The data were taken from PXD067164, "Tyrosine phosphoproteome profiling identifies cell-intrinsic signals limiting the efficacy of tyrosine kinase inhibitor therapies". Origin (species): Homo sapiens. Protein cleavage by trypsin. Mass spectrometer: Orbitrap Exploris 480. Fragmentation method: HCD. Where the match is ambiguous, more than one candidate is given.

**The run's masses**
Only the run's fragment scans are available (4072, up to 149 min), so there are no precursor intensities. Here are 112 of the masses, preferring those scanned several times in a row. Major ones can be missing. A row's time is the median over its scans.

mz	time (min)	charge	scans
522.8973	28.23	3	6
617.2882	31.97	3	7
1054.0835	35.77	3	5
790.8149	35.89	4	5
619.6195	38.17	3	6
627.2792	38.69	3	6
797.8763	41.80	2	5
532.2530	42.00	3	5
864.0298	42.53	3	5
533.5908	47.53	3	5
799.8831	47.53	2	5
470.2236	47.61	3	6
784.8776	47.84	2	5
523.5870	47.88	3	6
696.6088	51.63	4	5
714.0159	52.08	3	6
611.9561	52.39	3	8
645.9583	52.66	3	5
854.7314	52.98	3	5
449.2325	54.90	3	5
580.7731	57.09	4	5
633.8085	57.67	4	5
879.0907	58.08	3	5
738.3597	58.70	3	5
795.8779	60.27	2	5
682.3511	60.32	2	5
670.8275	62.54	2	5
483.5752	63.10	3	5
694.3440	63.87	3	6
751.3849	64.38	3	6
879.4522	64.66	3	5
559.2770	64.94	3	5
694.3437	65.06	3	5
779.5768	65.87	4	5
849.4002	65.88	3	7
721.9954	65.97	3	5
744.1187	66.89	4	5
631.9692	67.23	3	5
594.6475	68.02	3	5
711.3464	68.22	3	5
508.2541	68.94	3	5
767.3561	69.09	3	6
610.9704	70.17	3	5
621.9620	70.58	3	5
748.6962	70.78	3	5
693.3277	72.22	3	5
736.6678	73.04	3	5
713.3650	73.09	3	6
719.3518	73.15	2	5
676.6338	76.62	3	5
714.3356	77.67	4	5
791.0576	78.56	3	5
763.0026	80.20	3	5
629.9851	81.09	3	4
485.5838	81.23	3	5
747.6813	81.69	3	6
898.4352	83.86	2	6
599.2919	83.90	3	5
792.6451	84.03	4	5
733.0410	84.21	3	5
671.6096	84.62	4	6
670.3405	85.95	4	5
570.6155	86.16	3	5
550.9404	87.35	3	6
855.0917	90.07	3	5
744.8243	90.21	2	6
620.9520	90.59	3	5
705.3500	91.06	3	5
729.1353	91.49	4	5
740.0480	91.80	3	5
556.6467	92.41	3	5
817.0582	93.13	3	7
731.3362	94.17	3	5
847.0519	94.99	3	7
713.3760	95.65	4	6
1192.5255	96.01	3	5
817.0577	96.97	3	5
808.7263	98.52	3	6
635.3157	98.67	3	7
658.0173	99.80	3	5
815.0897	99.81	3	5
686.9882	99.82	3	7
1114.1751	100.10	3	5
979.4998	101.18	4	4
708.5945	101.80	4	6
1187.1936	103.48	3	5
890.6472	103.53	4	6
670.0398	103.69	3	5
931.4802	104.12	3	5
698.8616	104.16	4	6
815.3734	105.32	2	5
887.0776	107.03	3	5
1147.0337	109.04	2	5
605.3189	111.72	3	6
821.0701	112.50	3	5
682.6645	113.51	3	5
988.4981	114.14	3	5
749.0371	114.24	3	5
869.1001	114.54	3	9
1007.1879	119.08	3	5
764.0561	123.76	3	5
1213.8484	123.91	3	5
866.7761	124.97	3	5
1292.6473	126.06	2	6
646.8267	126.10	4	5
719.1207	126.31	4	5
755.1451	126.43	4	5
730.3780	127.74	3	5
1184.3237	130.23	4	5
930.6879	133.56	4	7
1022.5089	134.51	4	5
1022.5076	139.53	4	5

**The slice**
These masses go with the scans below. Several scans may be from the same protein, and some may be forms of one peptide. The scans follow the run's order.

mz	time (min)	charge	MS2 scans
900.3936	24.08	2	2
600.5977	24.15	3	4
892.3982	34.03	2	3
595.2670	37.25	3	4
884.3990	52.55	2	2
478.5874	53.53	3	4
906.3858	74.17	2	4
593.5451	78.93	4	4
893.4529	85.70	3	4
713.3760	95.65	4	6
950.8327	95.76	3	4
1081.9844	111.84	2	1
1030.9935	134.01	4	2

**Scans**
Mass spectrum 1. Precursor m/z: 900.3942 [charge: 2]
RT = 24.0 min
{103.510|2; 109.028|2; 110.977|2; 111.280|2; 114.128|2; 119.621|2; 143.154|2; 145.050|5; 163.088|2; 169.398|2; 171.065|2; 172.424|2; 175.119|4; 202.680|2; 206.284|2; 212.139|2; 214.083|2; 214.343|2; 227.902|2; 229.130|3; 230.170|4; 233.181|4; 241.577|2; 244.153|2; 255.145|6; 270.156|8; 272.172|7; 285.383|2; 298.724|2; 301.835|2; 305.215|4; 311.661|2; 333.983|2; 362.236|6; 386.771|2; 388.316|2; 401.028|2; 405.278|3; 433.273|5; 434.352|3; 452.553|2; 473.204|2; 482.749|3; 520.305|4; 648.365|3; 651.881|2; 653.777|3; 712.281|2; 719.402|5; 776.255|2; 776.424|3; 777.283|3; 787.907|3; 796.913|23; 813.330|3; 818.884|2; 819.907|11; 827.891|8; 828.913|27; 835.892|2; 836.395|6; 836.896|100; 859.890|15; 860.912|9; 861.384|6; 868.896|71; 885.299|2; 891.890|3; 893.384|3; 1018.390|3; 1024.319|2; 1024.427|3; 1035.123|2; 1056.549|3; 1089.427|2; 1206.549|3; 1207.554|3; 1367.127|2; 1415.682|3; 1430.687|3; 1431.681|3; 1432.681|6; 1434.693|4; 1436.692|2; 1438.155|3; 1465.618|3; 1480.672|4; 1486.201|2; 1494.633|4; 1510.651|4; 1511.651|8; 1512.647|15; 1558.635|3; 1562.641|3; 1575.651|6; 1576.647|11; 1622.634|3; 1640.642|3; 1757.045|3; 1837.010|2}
Hits:
1. (tmtpro)-GASQAGM(ox)TGY(ph)GM(ox)PR, favoured, 75%
2. (tmtpro)-GASQAGM(ox)T(ph)GYGM(ox)PR, outside chance, 15%
Same sequence; the site is what is uncertain.
Source protein: Transgelin-2 (TAGLN2, P37802) (or a close relative)
Interpreted peaks (first sequence): 272.172 y(2); 255.145 y(2)-NH3; 362.236 b(1); 433.273 b(2); 719.402 b(5); 305.215 whole tag; 520.305 b(3); 175.119 y(1); 648.365 b(4); 776.424 b(6); 405.278 a(2); 813.330 y(7)-CH4SO; 712.281 y(6)-CH4SO

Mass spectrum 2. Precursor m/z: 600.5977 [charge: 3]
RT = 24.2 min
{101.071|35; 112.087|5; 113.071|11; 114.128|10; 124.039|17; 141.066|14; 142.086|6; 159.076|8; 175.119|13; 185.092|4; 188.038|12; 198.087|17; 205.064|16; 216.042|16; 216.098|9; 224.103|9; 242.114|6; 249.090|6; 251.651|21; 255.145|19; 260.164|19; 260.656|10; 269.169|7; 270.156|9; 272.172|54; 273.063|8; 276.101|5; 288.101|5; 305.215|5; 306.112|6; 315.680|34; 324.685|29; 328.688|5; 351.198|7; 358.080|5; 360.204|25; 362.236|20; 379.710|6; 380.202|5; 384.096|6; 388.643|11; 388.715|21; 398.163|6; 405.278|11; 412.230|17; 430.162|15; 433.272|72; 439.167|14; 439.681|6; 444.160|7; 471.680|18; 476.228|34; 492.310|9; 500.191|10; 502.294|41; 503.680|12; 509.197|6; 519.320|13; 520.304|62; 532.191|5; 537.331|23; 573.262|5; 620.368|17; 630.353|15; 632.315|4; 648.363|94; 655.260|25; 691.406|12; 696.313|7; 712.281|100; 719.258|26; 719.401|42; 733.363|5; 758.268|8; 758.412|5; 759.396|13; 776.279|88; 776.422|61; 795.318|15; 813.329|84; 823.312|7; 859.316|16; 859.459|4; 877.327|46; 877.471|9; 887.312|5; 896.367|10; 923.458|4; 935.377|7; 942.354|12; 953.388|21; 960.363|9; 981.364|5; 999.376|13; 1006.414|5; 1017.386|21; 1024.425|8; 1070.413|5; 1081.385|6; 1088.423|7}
Hits:
1. (tmtpro)-GASQAGM(ox)TGY(ph)GM(ox)PR, secure, 99%
Source protein: Transgelin-2 (TAGLN2, P37802) (or a close relative)
Interpreted peaks: 712.281 y(6)-CH4SO; 648.363 b(4); 776.279 y(6); 813.329 y(7)-CH4SO; 433.272 b(2); 520.304 b(3); 776.422 b(6); 272.172 y(2); 877.327 y(7); 719.401 b(5); 502.294 b(3)-H2O; 101.071 imm Q; 476.228 y(4); 719.258 y(5); 655.260 y(5)-CH4SO; 1017.386 y(9)-CH4SO; 362.236 b(1); 255.145 y(2)-NH3; 620.368 a(4); 412.230 y(4)-CH4SO; 198.087 internal-SQ-H2O; 205.064 internal-GM(ox); 216.042 imm Y(ph); 859.316 y(7)-H2O; 630.353 b(4)-H2O; 430.162 y(7)-H2O²⁺; 439.167 y(7)²⁺; 141.066 internal-AS-H2O; 175.119 y(1); 759.396 b(6)-NH3; 691.406 a(5); 503.680 y(8)-H2O²⁺; 388.643 y(6)²⁺; 405.278 a(2); 216.098 internal-SQ; 960.363 y(8)-CH4SO; 492.310 a(3); 159.076 internal-AS; 1088.423 y(10)-CH4SO; 249.090 internal-M(ox)T; 1081.385 y(9); 306.112 internal-GM(ox)T; 276.101 internal-AGM(ox); 305.215 whole tag; 358.080 internal-GY(ph)G; 758.412 b(6)-H2O; 532.191 y(9)-H2O²⁺; 288.101 internal-GM(ox)T-H2O; 112.087 imm R-NH3; 859.459 b(7)-CH4SO; 923.458 b(7)

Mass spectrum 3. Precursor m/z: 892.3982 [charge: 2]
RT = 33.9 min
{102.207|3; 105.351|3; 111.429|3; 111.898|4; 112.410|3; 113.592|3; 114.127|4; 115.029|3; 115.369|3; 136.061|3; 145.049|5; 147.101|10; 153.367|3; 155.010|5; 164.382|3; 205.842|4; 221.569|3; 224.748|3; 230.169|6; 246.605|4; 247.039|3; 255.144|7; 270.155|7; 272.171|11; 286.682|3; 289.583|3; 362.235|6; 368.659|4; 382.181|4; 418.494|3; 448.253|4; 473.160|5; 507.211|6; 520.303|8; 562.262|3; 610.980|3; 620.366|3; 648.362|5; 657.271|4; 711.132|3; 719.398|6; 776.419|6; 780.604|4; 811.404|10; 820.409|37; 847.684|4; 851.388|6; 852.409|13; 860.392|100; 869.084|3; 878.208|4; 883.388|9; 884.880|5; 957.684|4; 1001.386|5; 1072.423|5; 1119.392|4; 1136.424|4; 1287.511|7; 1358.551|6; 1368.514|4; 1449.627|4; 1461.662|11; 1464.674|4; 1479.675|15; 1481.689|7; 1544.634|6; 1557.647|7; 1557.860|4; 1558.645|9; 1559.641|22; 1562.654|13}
Compared with scan 2, the neutral mass is about 15.99 Da lighter. The peaks in common include that scan's b(1), b(3), b(4), b(5), b(6) and y(2).
Hits:
1. (tmtpro)-GASQAGM(ox)TGY(ph)GMPR, probable, 85%
Source protein: Transgelin-2 (TAGLN2, P37802) (or a close relative)
Interpreted peaks: 860.392 precursor-CH4SO²⁺; 272.171 y(2); 883.388 precursor-H2O²⁺; 520.303 b(3); 255.144 y(2)-NH3; 1287.511 y(12)-CH4SO; 719.398 b(5); 1358.551 y(13)-CH4SO; 362.235 b(1); 776.419 b(6); 1072.423 y(10)-CH4SO; 1001.386 y(9)-CH4SO; 648.362 b(4); 1136.424 y(10); 1119.392 y(10)-NH3; 620.366 a(4)

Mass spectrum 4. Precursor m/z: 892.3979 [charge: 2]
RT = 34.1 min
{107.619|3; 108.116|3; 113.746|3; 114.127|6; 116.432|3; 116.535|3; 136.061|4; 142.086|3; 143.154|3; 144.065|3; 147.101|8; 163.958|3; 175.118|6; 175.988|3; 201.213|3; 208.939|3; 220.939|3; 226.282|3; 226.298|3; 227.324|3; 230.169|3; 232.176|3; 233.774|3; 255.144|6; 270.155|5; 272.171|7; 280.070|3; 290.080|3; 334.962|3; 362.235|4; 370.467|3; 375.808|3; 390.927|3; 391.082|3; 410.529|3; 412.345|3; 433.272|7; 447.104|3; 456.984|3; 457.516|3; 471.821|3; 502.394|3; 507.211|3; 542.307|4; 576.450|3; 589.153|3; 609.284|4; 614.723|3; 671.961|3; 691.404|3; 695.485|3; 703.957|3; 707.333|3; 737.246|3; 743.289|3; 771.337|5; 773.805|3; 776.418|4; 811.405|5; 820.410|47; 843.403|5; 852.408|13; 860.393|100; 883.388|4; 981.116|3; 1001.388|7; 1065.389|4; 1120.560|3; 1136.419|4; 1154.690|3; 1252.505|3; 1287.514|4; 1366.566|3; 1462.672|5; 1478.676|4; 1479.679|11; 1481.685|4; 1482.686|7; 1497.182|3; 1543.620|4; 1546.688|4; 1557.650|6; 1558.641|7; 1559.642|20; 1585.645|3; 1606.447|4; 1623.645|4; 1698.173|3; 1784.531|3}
Same precursor as scan 3 and at about the same time. Shared peaks include that scan's b(1), b(6), y(2) and y(10).
Hits:
1. (tmtpro)-GASQAGM(ox)TGY(ph)GMPR, probable, 85%
Source protein: Transgelin-2 (TAGLN2, P37802) (or a close relative)
Interpreted peaks: 860.393 precursor-CH4SO²⁺; 1001.388 y(9)-CH4SO; 272.171 y(2); 433.272 b(2); 175.118 y(1); 255.144 y(2)-NH3; 843.403 precursor-H3PO4²⁺; 362.235 b(1); 1287.514 y(12)-CH4SO; 776.418 b(6); 1065.389 y(9); 883.388 precursor-H2O²⁺; 1136.419 y(10)

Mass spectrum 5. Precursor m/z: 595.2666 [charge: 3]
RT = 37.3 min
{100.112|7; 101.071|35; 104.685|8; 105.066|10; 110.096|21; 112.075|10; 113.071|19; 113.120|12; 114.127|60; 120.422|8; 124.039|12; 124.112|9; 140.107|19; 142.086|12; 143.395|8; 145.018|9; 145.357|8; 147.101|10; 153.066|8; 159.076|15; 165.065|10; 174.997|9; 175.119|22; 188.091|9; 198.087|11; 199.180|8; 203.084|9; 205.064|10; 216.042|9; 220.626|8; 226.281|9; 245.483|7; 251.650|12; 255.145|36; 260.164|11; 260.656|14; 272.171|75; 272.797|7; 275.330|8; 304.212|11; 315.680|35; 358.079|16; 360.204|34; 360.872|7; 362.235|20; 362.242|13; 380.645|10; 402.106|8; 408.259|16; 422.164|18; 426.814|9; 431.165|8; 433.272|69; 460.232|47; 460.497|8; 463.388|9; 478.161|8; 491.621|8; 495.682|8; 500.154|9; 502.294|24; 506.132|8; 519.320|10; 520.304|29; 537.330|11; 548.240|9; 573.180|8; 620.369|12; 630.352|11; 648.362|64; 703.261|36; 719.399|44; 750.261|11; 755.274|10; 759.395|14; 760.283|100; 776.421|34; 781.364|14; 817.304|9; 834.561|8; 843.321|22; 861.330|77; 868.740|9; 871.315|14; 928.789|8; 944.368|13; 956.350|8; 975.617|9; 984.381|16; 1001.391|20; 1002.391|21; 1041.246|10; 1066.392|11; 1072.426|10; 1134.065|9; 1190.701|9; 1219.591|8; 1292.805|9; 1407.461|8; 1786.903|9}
The same neutral mass as scan 4, in a different charge state, but 3 min later. The peaks in common include scan 4's b(1), b(2), b(6), y(1) and y(2).
Hits:
1. (tmtpro)-GASQAGM(ox)TGY(ph)GMPR, secure, 99%
Source protein: Transgelin-2 (TAGLN2, P37802) (or a close relative)
Interpreted peaks: 760.283 y(6); 861.330 y(7); 272.171 y(2); 433.272 b(2); 648.362 b(4); 460.232 y(4); 719.399 b(5); 703.261 y(5); 255.145 y(2)-NH3; 101.071 imm Q; 776.421 b(6); 520.304 b(3); 502.294 b(3)-H2O; 175.119 y(1); 843.321 y(7)-H2O; 1002.391 y(9)-CH4SO+i; 362.235 b(1); 1001.391 y(9)-CH4SO; 422.164 y(7)-H2O²⁺; 358.079 internal-GY(ph)G; 159.076 internal-AS; 759.395 b(6)-NH3; 944.368 y(8)-CH4SO; 620.369 a(4); 630.352 b(4)-H2O; 1072.426 y(10)-CH4SO; 205.064 internal-GM(ox); 380.645 y(6)²⁺; 216.042 imm Y(ph); 495.682 y(8)-H2O²⁺; 431.165 y(7)²⁺; 402.106 internal-TGY(ph)

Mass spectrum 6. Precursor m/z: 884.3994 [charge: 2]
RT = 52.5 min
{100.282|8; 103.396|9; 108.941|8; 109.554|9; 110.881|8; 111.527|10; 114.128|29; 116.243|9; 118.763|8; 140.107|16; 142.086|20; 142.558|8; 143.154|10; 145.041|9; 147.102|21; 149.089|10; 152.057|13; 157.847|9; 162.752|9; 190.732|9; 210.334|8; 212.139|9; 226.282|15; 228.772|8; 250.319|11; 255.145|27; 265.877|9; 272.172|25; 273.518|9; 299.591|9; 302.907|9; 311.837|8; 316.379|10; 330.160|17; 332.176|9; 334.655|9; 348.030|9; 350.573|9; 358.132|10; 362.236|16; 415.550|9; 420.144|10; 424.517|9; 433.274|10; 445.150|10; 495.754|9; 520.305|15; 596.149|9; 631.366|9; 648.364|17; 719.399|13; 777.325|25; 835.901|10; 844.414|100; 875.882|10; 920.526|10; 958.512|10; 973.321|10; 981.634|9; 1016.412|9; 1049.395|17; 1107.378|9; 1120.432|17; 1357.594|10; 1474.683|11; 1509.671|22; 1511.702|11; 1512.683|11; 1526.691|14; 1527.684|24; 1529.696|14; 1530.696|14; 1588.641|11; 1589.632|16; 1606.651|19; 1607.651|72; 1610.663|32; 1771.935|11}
Relative to scan 5, the neutral mass is about 15.99 Da lighter. Shared peaks include scan 5's b(1), b(2), b(3), b(4), b(5) and y(2).
Hits:
1. (tmtpro)-GASQAGMTGY(ph)GMPR, probable, 90%
Source protein: Transgelin-2 (TAGLN2, P37802) (or a close relative)
Interpreted peaks: 255.145 y(2)-NH3; 272.172 y(2); 648.364 b(4); 1120.432 y(10); 1049.395 y(9); 362.236 b(1); 520.305 b(3); 719.399 b(5); 433.274 b(2); 875.882 precursor-NH3²⁺

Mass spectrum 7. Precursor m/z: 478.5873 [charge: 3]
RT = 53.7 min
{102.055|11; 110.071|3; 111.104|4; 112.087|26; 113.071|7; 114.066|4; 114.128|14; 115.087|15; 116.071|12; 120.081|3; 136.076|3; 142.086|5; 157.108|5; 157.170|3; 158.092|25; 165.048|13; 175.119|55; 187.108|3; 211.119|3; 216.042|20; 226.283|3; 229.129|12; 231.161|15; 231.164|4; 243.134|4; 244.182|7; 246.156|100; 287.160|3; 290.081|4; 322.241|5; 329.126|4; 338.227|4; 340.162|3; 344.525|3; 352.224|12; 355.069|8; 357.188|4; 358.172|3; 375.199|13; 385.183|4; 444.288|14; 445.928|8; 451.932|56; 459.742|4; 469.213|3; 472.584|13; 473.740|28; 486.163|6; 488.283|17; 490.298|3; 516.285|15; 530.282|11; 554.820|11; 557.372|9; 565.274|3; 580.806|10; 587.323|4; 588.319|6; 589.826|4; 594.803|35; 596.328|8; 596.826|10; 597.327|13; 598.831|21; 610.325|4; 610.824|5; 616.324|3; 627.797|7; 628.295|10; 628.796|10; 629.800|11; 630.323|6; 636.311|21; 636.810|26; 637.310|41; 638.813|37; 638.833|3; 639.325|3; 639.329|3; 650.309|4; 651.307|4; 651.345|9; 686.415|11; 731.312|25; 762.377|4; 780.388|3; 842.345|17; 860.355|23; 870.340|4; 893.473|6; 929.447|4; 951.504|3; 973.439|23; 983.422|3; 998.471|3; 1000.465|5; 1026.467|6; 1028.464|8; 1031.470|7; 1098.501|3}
Hits:
1. (tmtpro)-RIEY(ph)IEAR, secure, 99%
Source protein: Protein BRICK1 (BRK1, Q8WUW1)
Interpreted peaks: 246.156 y(2); 175.119 y(1); 594.803 b(6)²⁺; 473.740 b(4)²⁺; 112.087 imm R-NH3; 731.312 y(5); 158.092 y(1)-NH3; 860.355 y(6); 973.439 y(7); 216.042 imm Y(ph); 488.283 y(4); 842.345 y(6)-H2O; 231.161 b(1)²⁺; 472.584 precursor-H2O³⁺; 375.199 y(3); 352.224 b(3)²⁺; 229.129 y(2)-NH3; 530.282 b(5)²⁺; 686.415 b(3)-NH3; 102.055 imm E; 557.372 b(2)-NH3; 445.928 precursor-H3PO4³⁺; 486.163 internal-IEY(ph); 630.323 b(7)²⁺; 157.108 y(1)-H2O; 929.447 b(4)-NH3; 357.188 y(3)-H2O; 243.134 internal-IE; 136.076 imm Y; 358.172 y(3)-NH3

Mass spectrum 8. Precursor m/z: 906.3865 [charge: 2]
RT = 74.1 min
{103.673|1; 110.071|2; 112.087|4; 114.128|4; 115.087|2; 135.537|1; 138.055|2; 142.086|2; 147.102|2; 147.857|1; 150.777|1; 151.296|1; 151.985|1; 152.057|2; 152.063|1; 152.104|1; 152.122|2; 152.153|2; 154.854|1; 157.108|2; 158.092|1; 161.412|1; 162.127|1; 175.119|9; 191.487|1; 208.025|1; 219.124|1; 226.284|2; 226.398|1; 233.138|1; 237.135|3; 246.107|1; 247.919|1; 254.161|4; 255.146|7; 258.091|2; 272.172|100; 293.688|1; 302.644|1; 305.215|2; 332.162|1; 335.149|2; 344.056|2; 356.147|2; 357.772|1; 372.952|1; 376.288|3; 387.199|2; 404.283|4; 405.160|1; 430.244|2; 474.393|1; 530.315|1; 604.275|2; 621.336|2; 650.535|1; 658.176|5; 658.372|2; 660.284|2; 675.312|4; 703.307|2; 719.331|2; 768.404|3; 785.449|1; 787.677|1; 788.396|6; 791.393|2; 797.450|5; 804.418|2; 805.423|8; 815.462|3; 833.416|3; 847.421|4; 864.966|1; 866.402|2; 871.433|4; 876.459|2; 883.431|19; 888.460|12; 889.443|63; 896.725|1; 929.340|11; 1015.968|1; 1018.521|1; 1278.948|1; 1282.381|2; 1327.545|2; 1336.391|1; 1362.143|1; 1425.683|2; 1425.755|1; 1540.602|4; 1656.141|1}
Hits:
1. (tmtpro)-VGC(cam)FDPY(ph)SDDPR, probable, 95%
Source protein: Lethal(2) giant larvae protein homolog 1 (LLGL1, Q15334)
Interpreted peaks: 272.172 y(2); 883.431 b(5); 929.340 y(7); 175.119 y(1); 255.146 y(2)-NH3; 658.176 internal-PY(ph)SDD; 1540.602 b(10); 404.283 b(1); 112.087 imm R-NH3; 254.161 y(2)-H2O; 376.288 a(1); 768.404 b(4); 305.215 whole tag; 157.108 y(1)-H2O; 621.336 b(3); 387.199 y(3); 158.092 y(1)-NH3

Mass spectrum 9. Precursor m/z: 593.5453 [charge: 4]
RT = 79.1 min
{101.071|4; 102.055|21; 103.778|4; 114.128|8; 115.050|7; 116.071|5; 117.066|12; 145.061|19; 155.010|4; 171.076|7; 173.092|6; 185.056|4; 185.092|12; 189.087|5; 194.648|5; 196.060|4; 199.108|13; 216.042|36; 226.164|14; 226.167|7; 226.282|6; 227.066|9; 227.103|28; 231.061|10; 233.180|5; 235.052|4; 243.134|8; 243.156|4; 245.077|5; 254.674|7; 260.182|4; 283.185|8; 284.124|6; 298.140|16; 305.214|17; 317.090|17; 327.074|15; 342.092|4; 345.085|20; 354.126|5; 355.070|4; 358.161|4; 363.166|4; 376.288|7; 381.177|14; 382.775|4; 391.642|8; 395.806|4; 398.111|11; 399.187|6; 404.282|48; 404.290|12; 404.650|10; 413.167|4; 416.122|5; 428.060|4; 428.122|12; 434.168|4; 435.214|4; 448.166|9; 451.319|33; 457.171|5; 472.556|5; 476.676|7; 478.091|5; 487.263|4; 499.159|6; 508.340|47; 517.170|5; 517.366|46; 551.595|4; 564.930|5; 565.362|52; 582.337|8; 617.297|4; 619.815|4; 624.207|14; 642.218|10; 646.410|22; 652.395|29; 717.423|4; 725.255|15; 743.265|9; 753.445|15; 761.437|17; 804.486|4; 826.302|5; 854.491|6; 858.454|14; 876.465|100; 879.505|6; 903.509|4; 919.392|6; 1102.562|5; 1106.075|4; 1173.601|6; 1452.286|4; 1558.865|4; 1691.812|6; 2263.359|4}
Hits:
1. (tmtpro)-VLEDDPEATY(ph)TTSGGK(tmtpro), favoured, 80%
2. (tmtpro)-VLEDDPEAT(ph)YTTSGGK(tmtpro), outside chance, 20%
Same sequence; the site is what is uncertain.
Source protein: Ephrin type-A receptor 2 (EPHA2, P29317)
Interpreted peaks (first sequence): 876.465 b(5); 565.362 y(3); 404.282 b(1); 508.340 y(2); 517.366 b(2); 216.042 imm Y(ph); 451.319 y(1); 652.395 y(4); 227.103 internal-PE; 646.410 b(3); 102.055 imm E; 345.085 internal-TY(ph); 145.061 internal-SG; 305.214 whole tag; 317.090 internal-TY(ph)-CO; 761.437 b(4); 298.140 internal-PEA; 753.445 y(5); 327.074 internal-TY(ph)-H2O; 858.454 b(5)-H2O; 226.164 y(1)²⁺; 199.108 internal-PE-CO; 117.066 internal-SG-CO; 398.111 internal-ATY(ph)-H2O; 642.218 internal-PEATY(ph); 231.061 internal-DD; 227.066 internal-ED-H2O; 743.265 internal-PEATY(ph)T; 283.185 y(3)²⁺; 243.134 internal-LE; 254.674 y(2)²⁺; 376.288 a(1); 171.076 internal-TS-H2O; 115.050 internal-GG; 173.092 internal-AT; 919.392 y(14)-NH3²⁺; 399.187 internal-PEAT; 1173.601 b(8); 854.491 y(6); 1102.562 b(7); 245.077 internal-ED; 189.087 internal-TS; 416.122 internal-ATY(ph); 517.170 internal-ATY(ph)T; 358.161 internal-LED; 413.167 internal-DPEA

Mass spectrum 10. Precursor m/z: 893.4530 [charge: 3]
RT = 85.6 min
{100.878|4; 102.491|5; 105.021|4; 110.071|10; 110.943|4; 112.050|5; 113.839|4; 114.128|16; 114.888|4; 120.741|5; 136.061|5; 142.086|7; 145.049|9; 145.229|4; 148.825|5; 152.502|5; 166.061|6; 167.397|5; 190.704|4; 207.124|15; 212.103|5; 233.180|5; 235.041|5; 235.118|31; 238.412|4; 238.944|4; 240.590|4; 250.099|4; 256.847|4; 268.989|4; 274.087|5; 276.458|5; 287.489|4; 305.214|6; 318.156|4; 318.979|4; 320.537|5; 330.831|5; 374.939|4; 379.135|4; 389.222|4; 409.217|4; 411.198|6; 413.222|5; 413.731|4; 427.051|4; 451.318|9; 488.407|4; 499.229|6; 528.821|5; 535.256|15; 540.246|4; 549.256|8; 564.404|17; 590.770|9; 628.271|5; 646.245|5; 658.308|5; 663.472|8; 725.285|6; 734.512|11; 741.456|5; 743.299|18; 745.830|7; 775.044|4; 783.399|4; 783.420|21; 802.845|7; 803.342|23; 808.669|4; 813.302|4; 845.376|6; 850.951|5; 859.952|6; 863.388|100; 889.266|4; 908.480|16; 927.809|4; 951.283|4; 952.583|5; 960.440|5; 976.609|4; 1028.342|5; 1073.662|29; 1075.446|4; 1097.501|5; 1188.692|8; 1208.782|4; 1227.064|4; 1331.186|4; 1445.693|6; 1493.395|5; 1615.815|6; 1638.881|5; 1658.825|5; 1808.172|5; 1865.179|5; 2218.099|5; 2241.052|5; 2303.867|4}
Hits:
1. (tmtpro)-TY(ph)VDPHTYEDPNQAVLK(tmtpro), secure, 99%
Source protein: Ephrin type-A receptor 2 (EPHA2, P29317)
Interpreted peaks: 863.388 b(4); 1073.662 y(7); 803.342 b(10)²⁺; 743.299 internal-PHTYED; 564.404 y(2); 908.480 y(13)²⁺; 734.512 y(4); 110.071 imm H; 590.770 b(7)-H2O²⁺; 451.318 y(1); 663.472 y(3); 549.256 b(6)²⁺; 1188.692 y(8); 745.830 b(9)²⁺; 845.376 b(4)-H2O; 859.952 y(12)²⁺; 305.214 whole tag; 499.229 internal-PHTY; 411.198 internal-PNQA; 960.440 b(5); 850.951 y(12)-H2O²⁺; 628.271 internal-PHTYE; 1097.501 b(6); 528.821 y(7)-NH3²⁺; 976.609 y(6); 540.246 b(6)-H2O²⁺

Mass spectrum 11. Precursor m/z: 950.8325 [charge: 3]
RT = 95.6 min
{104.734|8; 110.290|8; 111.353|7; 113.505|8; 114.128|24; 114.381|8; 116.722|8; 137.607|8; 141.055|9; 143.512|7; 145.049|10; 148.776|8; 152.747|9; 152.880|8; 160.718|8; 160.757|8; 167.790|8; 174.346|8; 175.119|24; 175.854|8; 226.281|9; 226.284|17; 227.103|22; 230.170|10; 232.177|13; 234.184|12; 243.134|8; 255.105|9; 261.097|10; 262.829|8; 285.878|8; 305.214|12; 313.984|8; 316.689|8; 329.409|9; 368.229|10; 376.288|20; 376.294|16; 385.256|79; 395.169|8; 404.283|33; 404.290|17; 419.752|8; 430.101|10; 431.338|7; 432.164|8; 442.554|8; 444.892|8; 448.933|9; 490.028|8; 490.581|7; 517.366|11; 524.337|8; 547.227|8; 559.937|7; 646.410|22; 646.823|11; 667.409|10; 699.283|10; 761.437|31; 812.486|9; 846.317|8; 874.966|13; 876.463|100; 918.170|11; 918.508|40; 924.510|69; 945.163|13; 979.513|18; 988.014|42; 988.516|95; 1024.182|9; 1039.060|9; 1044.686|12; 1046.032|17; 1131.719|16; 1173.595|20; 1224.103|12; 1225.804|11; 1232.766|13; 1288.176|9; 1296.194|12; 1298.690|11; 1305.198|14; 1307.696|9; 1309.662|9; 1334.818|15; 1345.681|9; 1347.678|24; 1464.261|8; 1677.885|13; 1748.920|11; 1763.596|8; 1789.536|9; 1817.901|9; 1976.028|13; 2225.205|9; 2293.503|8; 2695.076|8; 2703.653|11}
Hits:
1. (tmtpro)-VLEDDPEATY(ph)TTSGGK(tmtpro)IPIR, secure, 99%
Source protein: Ephrin type-A receptor 2 (EPHA2, P29317)
Interpreted peaks: 876.463 b(5); 988.516 y(15)²⁺+i; 385.256 y(3); 988.014 y(15)²⁺; 404.283 b(1); 761.437 b(4); 175.119 y(1); 646.410 b(3); 1173.595 b(8); 376.288 a(1); 1131.719 y(8); 945.163 precursor-NH3³⁺; 1677.885 y(12); 874.966 y(13)²⁺; 1232.766 y(9); 1044.686 y(7); 1224.103 y(19)²⁺; 305.214 whole tag; 517.366 b(2); 1748.920 y(13); 918.170 precursor-H3PO4³⁺; 368.229 y(3)-NH3; 667.409 y(10)²⁺

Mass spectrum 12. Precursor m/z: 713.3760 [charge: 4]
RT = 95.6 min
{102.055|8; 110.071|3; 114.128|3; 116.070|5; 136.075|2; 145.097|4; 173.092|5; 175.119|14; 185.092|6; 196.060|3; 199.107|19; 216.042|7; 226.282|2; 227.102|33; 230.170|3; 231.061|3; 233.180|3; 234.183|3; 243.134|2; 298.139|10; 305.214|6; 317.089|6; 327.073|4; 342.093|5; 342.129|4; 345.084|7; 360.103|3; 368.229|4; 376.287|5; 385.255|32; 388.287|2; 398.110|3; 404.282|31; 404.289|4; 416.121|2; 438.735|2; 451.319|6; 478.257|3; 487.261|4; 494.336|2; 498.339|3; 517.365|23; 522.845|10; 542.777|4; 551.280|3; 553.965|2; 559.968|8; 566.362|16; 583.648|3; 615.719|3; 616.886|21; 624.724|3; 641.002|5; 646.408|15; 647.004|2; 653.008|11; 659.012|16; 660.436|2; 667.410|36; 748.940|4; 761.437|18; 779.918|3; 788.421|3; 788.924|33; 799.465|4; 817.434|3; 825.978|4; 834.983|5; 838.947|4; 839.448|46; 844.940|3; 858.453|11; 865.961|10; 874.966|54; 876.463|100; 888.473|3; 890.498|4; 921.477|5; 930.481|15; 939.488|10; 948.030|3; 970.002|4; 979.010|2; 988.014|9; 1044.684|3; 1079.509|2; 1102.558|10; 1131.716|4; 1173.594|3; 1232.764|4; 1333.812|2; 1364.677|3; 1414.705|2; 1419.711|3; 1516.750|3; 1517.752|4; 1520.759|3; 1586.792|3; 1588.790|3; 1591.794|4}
The same neutral mass as scan 11, in a different charge state and at about the same time. The peaks in common include that scan's y(1), y(3), y(7), y(8), y(9), y(10)²⁺, y(13)²⁺ and y(15)²⁺.
Hits:
1. (tmtpro)-VLEDDPEATY(ph)TTSGGK(tmtpro)IPIR, favoured, 65%
2. (tmtpro)-VLEDDPEAT(ph)YTTSGGK(tmtpro)IPIR, outside chance, 35%
Same sequence; the site is what is uncertain.
Source protein: Ephrin type-A receptor 2 (EPHA2, P29317)
Interpreted peaks (first sequence): 876.463 b(5); 874.966 y(13)²⁺; 839.448 y(12)²⁺; 667.410 y(10)²⁺; 227.102 internal-PE; 788.924 y(11)²⁺; 385.255 y(3); 404.282 b(1); 517.365 b(2); 616.886 y(9)²⁺; 199.107 internal-PE-CO; 761.437 b(4); 566.362 y(8)²⁺; 659.012 y(15)³⁺; 646.408 b(3); 930.481 y(14)-H2O²⁺; 175.119 y(1); 858.453 b(5)-H2O; 1102.558 b(7); 939.488 y(14)²⁺; 522.845 y(7)²⁺; 865.961 y(13)-H2O²⁺; 298.139 internal-PEA; 988.014 y(15)²⁺; 102.055 imm E; 559.968 y(12)³⁺; 216.042 imm Y(ph); 345.084 internal-TY(ph); 317.089 internal-TY(ph)-CO; 305.214 whole tag; 342.093 internal-EDD-H2O; 173.092 internal-AT; 376.287 a(1); 1232.764 y(9); 342.129 internal-DPE; 327.073 internal-TY(ph)-H2O; 1131.716 y(8); 368.229 y(3)-NH3; 145.097 internal-AT-CO; 1173.594 b(8); 231.061 internal-DD; 360.103 internal-EDD; 398.110 internal-ATY(ph)-H2O; 498.339 y(4); 583.648 y(13)³⁺; 779.918 y(11)-H2O²⁺; 1044.684 y(7); 416.121 internal-ATY(ph); 979.010 y(15)-H2O²⁺; 136.075 imm Y; 660.436 internal-GGK(tmtpro)I; 1333.812 y(10); 243.134 internal-LE; 494.336 y(6)²⁺

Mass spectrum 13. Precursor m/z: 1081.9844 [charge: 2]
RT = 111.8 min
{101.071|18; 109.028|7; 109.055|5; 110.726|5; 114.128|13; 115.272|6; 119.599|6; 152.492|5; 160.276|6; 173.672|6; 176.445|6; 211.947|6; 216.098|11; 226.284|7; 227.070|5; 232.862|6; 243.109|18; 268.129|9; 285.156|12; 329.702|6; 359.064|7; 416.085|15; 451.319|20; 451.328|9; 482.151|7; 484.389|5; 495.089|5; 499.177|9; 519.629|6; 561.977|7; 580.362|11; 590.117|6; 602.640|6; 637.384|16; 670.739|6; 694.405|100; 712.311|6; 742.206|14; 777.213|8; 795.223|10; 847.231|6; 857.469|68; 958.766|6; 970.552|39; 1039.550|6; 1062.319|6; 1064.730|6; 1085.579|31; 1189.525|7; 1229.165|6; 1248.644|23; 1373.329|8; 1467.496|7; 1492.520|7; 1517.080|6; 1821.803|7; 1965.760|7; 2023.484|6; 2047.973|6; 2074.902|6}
Hits:
1. (tmtpro)-QS(ph)ENFPT(ph)EEGEK(tmtpro), outside chance, 25%
Source protein: Protein unc-80 homolog (UNC80, Q8N2C7), if the peptide is right
Interpreted peaks: 451.319 y(1); 101.071 imm Q; 637.384 y(3); 580.362 y(2)

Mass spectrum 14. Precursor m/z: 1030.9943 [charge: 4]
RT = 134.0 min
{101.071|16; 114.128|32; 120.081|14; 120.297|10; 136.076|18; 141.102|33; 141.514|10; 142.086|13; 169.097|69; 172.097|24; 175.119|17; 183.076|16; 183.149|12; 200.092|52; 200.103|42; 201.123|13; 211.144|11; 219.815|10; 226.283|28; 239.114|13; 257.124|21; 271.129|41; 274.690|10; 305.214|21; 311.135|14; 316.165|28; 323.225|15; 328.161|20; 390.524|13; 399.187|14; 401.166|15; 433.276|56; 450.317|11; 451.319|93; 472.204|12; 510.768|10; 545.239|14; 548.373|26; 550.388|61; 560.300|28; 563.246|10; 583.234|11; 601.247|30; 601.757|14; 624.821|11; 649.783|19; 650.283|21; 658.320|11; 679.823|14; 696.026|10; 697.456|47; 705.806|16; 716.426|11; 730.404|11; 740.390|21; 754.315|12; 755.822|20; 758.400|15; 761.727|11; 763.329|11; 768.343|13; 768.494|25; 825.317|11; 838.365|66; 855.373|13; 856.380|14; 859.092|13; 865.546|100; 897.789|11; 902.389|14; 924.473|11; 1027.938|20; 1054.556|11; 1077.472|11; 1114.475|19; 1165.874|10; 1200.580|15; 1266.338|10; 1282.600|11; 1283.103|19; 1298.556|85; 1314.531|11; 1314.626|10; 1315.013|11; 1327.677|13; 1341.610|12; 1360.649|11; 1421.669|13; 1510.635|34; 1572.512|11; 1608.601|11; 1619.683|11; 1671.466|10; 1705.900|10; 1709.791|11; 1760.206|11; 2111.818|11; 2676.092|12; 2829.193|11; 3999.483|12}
Hits:
1. (tmtpro)-DAS(ph)PTPSTDAEYPANGSGADRIY(ph)DLNIPAFVK(tmtpro), favoured, 65%
2. (tmtpro)-DAS(ph)PTPSTDAEY(ph)PANGSGADRIYDLNIPAFVK(tmtpro), outside chance, 15%
3. (tmtpro)-DAS(ph)PTPSTDAEYPANGS(ph)GADRIYDLNIPAFVK(tmtpro), outside chance, 10%
Same sequence; the site is what is uncertain.
Source protein: Cytoplasmic protein NCK2 (NCK2, O43639)
Interpreted peaks (first sequence): 865.546 y(5); 451.319 y(1); 838.365 b(5)-H2O; 550.388 y(2); 433.276 y(5)²⁺; 697.456 y(3); 601.247 internal-PSTDAE; 560.300 b(3)-H3PO4; 316.165 internal-PAF; 768.494 y(4); 305.214 whole tag; 136.076 imm Y; 401.166 internal-PSTD; 758.400 b(5)-H3PO4; 856.380 b(5); 120.081 imm F; 472.204 internal-PSTDA; 1619.683 b(12)

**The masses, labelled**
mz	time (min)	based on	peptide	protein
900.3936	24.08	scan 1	(tmtpro)-GASQAGM(ox)TGY(ph)GM(ox)PR (site uncertain)	TAGLN2 (or a close relative)
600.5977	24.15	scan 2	(tmtpro)-GASQAGM(ox)TGY(ph)GM(ox)PR	TAGLN2 (or a close relative)
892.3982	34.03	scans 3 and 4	(tmtpro)-GASQAGM(ox)TGY(ph)GMPR	TAGLN2 (or a close relative)
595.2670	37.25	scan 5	(tmtpro)-GASQAGM(ox)TGY(ph)GMPR	TAGLN2 (or a close relative)
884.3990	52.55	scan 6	(tmtpro)-GASQAGMTGY(ph)GMPR	TAGLN2 (or a close relative)
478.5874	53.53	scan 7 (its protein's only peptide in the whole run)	(tmtpro)-RIEY(ph)IEAR	BRK1 (rests on one peptide)
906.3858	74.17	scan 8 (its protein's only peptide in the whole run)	(tmtpro)-VGC(cam)FDPY(ph)SDDPR	LLGL1 (rests on one peptide)
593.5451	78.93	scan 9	(tmtpro)-VLEDDPEATY(ph)TTSGGK(tmtpro) (site uncertain)	EPHA2
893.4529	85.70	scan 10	(tmtpro)-TY(ph)VDPHTYEDPNQAVLK(tmtpro)	EPHA2
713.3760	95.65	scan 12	(tmtpro)-VLEDDPEATY(ph)TTSGGK(tmtpro)IPIR (site uncertain)	EPHA2
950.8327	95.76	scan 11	(tmtpro)-VLEDDPEATY(ph)TTSGGK(tmtpro)IPIR	EPHA2
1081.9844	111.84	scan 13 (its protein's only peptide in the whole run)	(tmtpro)-QS(ph)ENFPT(ph)EEGEK(tmtpro) (only a guess)	UNC80, if the peptide is right (rests on one peptide)
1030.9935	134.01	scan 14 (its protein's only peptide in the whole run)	(tmtpro)-DAS(ph)PTPSTDAEYPANGSGADRIY(ph)DLNIPAFVK(tmtpro) (site uncertain)	NCK2 (rests on one peptide)

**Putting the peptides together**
- Scans 9, 10, 11 and 12: 3 peptides of Ephrin type-A receptor 2 (EPHA2, P29317). These scans cover residues 587-603 and 763-782 of its 976 residues.